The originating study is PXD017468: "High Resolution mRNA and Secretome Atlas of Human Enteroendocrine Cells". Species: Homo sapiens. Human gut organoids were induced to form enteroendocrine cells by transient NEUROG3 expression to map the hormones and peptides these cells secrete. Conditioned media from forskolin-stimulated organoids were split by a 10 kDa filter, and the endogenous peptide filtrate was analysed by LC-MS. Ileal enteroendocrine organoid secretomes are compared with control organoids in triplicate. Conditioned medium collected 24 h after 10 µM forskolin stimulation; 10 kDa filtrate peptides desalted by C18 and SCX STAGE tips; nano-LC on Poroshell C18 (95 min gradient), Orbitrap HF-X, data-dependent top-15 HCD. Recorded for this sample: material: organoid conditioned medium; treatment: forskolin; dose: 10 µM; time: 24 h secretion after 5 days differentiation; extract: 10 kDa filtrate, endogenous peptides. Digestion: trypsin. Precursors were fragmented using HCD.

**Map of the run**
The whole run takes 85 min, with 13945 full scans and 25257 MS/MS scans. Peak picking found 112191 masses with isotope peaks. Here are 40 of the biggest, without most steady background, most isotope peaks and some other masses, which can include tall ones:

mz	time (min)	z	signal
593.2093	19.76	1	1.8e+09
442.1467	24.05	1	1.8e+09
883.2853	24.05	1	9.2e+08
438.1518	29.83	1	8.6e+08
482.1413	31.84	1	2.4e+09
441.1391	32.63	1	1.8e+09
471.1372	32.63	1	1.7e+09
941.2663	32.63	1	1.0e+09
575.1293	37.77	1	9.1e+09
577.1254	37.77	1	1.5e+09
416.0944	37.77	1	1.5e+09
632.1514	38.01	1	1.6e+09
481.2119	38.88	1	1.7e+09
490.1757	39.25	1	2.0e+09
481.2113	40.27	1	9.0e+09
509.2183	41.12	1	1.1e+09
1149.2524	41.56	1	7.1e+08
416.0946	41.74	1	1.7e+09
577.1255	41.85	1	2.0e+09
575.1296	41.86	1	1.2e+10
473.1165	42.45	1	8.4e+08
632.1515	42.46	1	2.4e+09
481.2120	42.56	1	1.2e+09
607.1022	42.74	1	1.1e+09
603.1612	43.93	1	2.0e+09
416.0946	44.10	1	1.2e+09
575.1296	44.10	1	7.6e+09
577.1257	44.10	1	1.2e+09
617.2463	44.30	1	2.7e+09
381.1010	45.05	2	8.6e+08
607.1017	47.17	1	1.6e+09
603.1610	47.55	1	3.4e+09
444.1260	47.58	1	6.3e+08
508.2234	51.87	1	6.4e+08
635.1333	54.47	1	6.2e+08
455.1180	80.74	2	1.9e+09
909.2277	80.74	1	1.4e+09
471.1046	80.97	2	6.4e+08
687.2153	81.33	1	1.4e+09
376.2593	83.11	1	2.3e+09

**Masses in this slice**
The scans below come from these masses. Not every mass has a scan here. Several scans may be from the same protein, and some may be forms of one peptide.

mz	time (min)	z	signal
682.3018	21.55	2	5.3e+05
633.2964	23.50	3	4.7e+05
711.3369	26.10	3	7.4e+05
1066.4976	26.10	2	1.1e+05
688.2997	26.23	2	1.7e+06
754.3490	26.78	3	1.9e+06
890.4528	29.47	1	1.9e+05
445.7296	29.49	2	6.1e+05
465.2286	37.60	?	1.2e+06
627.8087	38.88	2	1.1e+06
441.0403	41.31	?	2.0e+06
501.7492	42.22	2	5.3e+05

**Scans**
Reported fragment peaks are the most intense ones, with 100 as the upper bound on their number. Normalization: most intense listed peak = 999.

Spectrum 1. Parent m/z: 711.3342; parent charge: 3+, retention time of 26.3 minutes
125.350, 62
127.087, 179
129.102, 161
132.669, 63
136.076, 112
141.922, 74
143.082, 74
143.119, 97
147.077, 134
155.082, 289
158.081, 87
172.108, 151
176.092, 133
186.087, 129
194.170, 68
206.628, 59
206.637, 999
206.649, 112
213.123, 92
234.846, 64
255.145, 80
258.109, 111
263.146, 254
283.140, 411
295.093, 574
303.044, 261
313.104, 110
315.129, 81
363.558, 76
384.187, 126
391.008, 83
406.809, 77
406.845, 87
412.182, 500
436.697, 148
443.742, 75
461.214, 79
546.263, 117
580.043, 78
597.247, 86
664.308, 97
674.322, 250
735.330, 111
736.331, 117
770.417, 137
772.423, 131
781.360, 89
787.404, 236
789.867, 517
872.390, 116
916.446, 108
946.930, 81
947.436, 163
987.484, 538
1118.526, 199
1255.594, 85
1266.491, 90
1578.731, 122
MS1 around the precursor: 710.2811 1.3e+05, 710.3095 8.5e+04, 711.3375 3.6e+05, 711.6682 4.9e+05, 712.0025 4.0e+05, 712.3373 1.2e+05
Matched peaks: y1 +Q (147.077); y4 +RNE (546.263); y5 +Q (674.322); y6 +L (787.404); y7 +E (916.446); y8 +A (987.484); y9 +M (1118.526); y10 +H (1255.594); y13 +PPE (1578.731); y13 2+ (789.867); y16 2+ +GQE (946.930); b2 +AA (143.082); y2-H2O (258.109); y13-NH3 2+ (781.360); internal-PGQ (283.140); internal-GQE (315.129); internal-PGQE (412.182); internal-PPEH (461.214); y16 2+ isotope (947.436)
Best match: AAPGQEPPEHMAELQRNEQ
P(correct): 99%
Runners-up: none found
From: Sulfhydryl oxidase 1 (QSOX1, O00391)

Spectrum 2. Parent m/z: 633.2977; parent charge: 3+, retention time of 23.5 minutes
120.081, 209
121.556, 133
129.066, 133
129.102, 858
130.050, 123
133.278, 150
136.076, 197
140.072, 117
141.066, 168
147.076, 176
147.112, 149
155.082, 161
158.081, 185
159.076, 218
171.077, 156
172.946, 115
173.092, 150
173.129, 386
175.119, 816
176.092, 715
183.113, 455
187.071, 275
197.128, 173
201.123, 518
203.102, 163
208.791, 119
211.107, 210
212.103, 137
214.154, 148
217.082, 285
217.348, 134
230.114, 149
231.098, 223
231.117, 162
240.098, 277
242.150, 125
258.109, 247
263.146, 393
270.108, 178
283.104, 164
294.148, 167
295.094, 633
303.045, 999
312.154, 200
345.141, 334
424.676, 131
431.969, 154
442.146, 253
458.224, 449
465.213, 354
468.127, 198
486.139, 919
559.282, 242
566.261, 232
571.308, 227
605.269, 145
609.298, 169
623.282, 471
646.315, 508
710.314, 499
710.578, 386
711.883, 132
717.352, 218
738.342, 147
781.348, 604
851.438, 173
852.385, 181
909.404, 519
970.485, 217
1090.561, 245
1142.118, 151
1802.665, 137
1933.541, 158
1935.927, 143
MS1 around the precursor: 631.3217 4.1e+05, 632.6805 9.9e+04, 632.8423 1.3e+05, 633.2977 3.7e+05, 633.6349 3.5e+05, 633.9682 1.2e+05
Matched peaks: y1 +K (147.112); y2 +M(ox) (294.148); y4 +GN (465.213); y5 +T (566.261); y6 +G (623.282); y7 +S (710.314); y8 +A (781.348); b2 +LS (201.123); b4 +EQ (458.224); b5 +I (571.308); y1-H2O (129.102); y6-CH4SO (559.282); y6-H2O (605.269); y7-CH4SO (646.315); y8-CH4SO (717.352); b2-H2O (183.113); b3-H2O (312.154); b10-H2O (970.485); a2 (173.129); internal-TAG-H2O (212.103); internal-TAG (230.114); internal-SEQ (345.141)
Best match: LSEQISTAGTEASGTGNM(ox)K
P(correct): 99%
Runners-up: none found
From: Glycogen phosphorylase, liver form (PYGL, P06737) (or a close relative)

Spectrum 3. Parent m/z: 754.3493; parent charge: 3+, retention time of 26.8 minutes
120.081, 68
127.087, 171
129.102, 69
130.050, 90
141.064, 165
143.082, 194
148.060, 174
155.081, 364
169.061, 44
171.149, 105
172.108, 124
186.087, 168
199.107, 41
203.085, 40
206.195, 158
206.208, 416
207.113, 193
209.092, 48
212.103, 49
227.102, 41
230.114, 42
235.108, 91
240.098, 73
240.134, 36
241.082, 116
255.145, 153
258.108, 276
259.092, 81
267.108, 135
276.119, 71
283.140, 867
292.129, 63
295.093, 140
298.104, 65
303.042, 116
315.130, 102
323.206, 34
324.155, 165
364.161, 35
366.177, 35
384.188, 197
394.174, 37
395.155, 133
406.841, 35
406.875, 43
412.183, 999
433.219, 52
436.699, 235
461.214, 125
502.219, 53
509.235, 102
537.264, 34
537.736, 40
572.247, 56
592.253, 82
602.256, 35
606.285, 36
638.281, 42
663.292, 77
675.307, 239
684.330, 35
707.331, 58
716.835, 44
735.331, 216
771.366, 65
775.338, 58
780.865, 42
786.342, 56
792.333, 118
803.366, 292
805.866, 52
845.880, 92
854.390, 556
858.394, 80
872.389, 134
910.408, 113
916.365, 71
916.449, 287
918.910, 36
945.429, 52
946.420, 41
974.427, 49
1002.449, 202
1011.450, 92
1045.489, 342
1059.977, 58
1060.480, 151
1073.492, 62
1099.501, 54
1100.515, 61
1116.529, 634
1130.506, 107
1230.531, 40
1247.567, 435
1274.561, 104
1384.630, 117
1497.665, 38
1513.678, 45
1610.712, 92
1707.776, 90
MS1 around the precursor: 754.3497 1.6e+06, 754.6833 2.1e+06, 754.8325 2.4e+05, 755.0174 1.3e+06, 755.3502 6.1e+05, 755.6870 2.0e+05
Relative to scan 1, this peptide measures about 129.05 Da heavier. The peaks in common include scan 1's b2. Shifted by that mass: that scan's y1 to 276.119 (y2 here), y4 to 675.307 (y5 here), y5 to 803.366 (y6 here), y6 to 916.449 (y7 here), y7 to 1045.489 (y8 here).
Matched peaks: y1 +E (148.060); y2 +Q (276.119); y5 +RNE (675.307); y6 +Q (803.366); y7 +L (916.449); y8 +E (1045.489); y9 +A (1116.529); y10 +M (1247.567); y11 +H (1384.630); y12 +E (1513.678); y13 +P (1610.712); y13 2+ (805.866); y14 +P (1707.776); y14 2+ (854.390); y15 2+ +E (918.910); y17 2+ +GQ (1011.450); y18 2+ +P (1059.977); b2 +AA (143.082); b3 +P (240.134); y1-H2O (130.050); y2-H2O (258.108); y2-NH3 (259.092); y6-NH3 (786.342); y9-NH3 (1099.501); y10-NH3 (1230.531); y14-NH3 2+ (845.880); y15-NH3 2+ (910.408); y16-NH3 2+ (974.427); y17-H2O 2+ (1002.449); internal-PGQ (283.140); internal-GQE (315.130); internal-EPP (324.155); internal-PEH (364.161); internal-PGQE (412.183); internal-PPEH (461.214); internal-PGQEP (509.235); internal-PPEHM (592.253); internal-PGQEPP (606.285); internal-PPEHMA (663.292)
Best match: AAPGQEPPEHMAELQRNEQE
P(correct): 99%
Runners-up: none found
From: Sulfhydryl oxidase 1 (QSOX1, O00391)

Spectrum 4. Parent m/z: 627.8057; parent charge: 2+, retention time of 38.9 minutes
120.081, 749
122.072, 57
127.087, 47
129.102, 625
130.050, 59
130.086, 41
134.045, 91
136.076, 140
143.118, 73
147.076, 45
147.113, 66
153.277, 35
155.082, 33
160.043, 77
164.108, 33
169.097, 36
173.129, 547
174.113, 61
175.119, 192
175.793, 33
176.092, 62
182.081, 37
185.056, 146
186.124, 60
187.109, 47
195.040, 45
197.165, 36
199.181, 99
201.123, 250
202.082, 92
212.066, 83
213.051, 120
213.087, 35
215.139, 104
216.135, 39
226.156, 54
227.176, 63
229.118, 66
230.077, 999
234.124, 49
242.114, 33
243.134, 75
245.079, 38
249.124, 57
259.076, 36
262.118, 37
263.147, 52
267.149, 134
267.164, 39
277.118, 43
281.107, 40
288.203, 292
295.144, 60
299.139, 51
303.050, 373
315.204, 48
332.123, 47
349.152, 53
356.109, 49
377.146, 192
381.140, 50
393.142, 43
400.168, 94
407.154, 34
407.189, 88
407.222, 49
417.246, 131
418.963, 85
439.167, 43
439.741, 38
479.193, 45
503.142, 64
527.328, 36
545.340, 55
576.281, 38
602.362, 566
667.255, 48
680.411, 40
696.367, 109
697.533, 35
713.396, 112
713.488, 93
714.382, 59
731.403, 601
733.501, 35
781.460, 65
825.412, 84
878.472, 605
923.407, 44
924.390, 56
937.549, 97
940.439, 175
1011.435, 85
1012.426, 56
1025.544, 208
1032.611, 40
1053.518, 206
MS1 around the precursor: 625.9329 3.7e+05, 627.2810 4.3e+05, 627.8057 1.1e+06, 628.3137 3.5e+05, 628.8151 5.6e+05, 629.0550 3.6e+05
Matched peaks: y1 +R (175.119); y2 +L (288.203); y3 +E (417.246); y4 +K (545.340); y5 +G (602.362); y6 +E (731.403); y7 +F (878.472); y7 2+ (439.741); y8 +F (1025.544); b2 +DN (230.077); b3 +F (377.146); y4-H2O (527.328); y6-H2O (713.396); y6-NH3 (714.382); b2-H2O (212.066); b2-NH3 (213.051); a2 (202.082); a3 (349.152); internal-GK (186.124); internal-EL-CO (215.139); internal-NF-CO (234.124); internal-EL (243.134); internal-FE-CO (249.124); internal-NF (262.118); internal-FF-CO (267.149); internal-FE (277.118); internal-FF (295.144); imm. F (120.081)
Best match: DNFFEGKELR
P(correct): 90%
Runners-up: none found
From: Glycogen phosphorylase, liver form (PYGL, P06737) (or a close relative)

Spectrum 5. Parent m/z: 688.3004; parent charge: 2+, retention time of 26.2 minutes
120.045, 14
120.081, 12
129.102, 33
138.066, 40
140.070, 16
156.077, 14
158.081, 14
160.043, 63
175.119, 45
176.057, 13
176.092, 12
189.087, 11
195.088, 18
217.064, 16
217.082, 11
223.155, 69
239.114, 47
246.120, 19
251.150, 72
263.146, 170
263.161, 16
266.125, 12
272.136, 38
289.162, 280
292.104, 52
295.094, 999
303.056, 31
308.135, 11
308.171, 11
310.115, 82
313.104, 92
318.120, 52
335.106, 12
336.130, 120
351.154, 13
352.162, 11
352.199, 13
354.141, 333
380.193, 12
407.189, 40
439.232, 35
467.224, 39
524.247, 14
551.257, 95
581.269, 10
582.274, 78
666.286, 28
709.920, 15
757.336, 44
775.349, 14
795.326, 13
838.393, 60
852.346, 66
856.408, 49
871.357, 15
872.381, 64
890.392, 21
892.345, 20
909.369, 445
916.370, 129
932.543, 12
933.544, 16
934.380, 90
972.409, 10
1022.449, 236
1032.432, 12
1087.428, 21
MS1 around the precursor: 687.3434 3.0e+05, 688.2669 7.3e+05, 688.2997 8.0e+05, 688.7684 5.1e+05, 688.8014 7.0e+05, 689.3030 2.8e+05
Matched peaks: y1 +R (175.119); y2 +N (289.162); y4 +FD (551.257); y5 +D (666.286); y6 +E (795.326); y7 +G (852.346); y8 +G (909.369); y9 +L (1022.449); b2 +DT (217.082); b3 +H (354.141); b4 +L (467.224); b5 +G (524.247); b6 +G (581.269); b9 +EDF (972.409); b10 +D (1087.428); y2-NH3 (272.136); y8-NH3 (892.345); b3-H2O (336.130); a2 (189.087); a4 (439.232); internal-HL-CO (223.155); internal-TH (239.114); internal-HL (251.150); internal-HLG (308.171); internal-THL (352.199); imm. F (120.081)
Best match: DTHLGGEDFDNR
P(correct): 99%
Runners-up: none found
From: Heat shock cognate 71 kDa protein (HSPA8, P11142) (or a close relative)

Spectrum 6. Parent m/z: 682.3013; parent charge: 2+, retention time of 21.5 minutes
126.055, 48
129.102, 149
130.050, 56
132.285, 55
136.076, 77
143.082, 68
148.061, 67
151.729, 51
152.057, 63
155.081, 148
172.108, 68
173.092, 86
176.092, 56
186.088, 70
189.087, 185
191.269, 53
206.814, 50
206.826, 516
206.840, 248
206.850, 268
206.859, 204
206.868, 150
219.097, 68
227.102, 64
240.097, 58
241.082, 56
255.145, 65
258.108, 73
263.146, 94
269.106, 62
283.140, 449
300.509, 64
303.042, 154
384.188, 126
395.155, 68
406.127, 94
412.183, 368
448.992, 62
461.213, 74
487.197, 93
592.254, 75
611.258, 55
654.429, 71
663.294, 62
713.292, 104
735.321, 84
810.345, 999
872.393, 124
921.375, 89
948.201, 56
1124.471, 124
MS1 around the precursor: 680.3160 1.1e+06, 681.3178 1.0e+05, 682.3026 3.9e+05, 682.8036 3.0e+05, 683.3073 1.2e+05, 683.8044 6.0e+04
Relative to scan 1, this peptide measures about 768.39 Da lighter. Shared peaks include that scan's b2. Shifted by that mass: scan 1's y8 to 219.097 (y2 here), y10 to 487.197 (y4 here), y13 to 810.345 (y7 here).
Matched peaks: y1 +E (148.061); y2 +A (219.097); y4 +HM (487.197); y6 +PE (713.292); y7 +P (810.345); y10 +GQE (1124.471); y11 2+ +P (611.258); b2 +AA (143.082); y1-H2O (130.050); y8-H2O (921.375); internal-PGQ (283.140); internal-PGQE (412.183); internal-PPEH (461.213); internal-PPEHM (592.254); internal-PPEHMA (663.294)
Best match: AAPGQEPPEHMAE
P(correct): 99%
Runners-up: none found
From: Sulfhydryl oxidase 1 (QSOX1, O00391)

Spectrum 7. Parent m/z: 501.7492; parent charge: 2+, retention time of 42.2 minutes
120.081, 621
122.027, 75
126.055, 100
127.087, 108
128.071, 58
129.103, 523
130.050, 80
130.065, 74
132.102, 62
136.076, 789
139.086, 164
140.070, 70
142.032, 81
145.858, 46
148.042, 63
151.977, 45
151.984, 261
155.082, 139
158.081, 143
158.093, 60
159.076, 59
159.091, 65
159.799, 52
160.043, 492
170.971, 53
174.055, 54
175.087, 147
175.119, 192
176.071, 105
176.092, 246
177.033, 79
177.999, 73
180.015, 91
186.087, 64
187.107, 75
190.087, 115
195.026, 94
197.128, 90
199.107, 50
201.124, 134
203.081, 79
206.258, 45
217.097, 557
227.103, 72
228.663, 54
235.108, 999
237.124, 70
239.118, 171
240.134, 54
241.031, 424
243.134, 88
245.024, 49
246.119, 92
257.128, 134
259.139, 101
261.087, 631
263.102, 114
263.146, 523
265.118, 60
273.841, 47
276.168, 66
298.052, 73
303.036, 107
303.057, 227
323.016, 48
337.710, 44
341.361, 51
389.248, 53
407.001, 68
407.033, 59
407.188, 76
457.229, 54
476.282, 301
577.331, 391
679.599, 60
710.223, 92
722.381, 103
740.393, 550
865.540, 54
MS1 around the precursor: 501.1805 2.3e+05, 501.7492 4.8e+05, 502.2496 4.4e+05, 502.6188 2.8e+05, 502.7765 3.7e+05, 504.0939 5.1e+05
Matched peaks: y1 +R (175.119); y2 +T (276.168); y3 +I (389.248); y4 +S (476.282); y5 +T (577.331); y6 +Y (740.393); b2 +DF (263.102); y1-NH3 (158.093); y2-NH3 (259.139); y6-H2O (722.381); a2 (235.108); imm. F (120.081); imm. Y (136.076)
Best match: DFYTSITR
P(correct): 99%
Runners-up: none found
From: Heat shock cognate 71 kDa protein (HSPA8, P11142) (or a close relative)

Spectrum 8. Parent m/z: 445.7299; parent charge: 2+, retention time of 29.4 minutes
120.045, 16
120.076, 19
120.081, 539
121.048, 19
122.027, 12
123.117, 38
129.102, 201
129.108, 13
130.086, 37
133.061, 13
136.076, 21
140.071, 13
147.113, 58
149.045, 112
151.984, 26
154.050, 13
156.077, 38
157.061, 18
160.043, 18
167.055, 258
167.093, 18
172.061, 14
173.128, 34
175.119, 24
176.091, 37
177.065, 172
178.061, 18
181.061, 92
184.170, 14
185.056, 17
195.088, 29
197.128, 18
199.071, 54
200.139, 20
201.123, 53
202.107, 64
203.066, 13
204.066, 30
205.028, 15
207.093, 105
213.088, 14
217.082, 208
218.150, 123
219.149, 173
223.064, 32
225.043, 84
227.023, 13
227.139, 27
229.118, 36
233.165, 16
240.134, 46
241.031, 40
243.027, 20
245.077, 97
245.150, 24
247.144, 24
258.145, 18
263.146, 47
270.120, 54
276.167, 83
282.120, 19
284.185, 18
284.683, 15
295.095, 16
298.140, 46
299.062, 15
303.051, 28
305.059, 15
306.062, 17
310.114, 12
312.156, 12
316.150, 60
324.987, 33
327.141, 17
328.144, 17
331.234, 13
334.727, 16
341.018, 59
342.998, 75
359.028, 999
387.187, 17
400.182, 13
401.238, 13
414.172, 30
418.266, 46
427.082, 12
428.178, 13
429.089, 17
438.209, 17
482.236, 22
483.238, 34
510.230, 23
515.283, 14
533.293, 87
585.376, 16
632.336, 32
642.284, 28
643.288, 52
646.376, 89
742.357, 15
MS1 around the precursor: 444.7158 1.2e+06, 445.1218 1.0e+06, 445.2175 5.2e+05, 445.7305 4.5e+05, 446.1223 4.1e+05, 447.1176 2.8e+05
Matched peaks: y1 +K (147.113); y2 +A (218.150); y3 +I (331.234); y4 +S (418.266); y5 +D (533.293); y6 +L (646.376); b2 +DE (245.077); y1-H2O (129.102); y1-NH3 (130.086); y2-H2O (200.139); y2-NH3 (201.123); y4-NH3 (401.238); y5-H2O (515.283); y5-H2O 2+ (258.145); a2 (217.082)
Best match: DELDSIAK
P(correct): 95%
Runners-up: none found
From: Transitional endoplasmic reticulum ATPase (VCP, P55072)

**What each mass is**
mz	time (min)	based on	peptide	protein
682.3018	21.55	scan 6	AAPGQEPPEHMAE	QSOX1
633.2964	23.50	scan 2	LSEQISTAGTEASGTGNM(ox)K	PYGL (or a close relative)
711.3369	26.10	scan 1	AAPGQEPPEHMAELQRNEQ	QSOX1
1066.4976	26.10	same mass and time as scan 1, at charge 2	AAPGQEPPEHMAELQRNEQ	QSOX1
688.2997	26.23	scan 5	DTHLGGEDFDNR	HSPA8 (or a close relative)
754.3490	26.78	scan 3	AAPGQEPPEHMAELQRNEQE	QSOX1
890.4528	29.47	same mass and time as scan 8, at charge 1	DELDSIAK	VCP
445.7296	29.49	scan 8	DELDSIAK	VCP
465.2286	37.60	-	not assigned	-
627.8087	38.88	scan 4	DNFFEGKELR	PYGL (or a close relative)
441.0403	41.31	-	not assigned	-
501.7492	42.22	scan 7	DFYTSITR	HSPA8 (or a close relative)

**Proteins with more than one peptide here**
- Scans 1, 3 and 6: 3 peptides of Sulfhydryl oxidase 1 (QSOX1, O00391). These scans cover residues 615-634 of its 747 residues.
- Scans 2 and 4: 2 peptides of Glycogen phosphorylase, liver form (PYGL, P06737). These scans cover residues 284-293 and 663-681 of its 847 residues. Each could also come from a close relative.
- Scans 5 and 7: 2 peptides of Heat shock cognate 71 kDa protein (HSPA8, P11142). These scans cover residues 225-236 and 292-299 of its 646 residues. Each could also come from a close relative.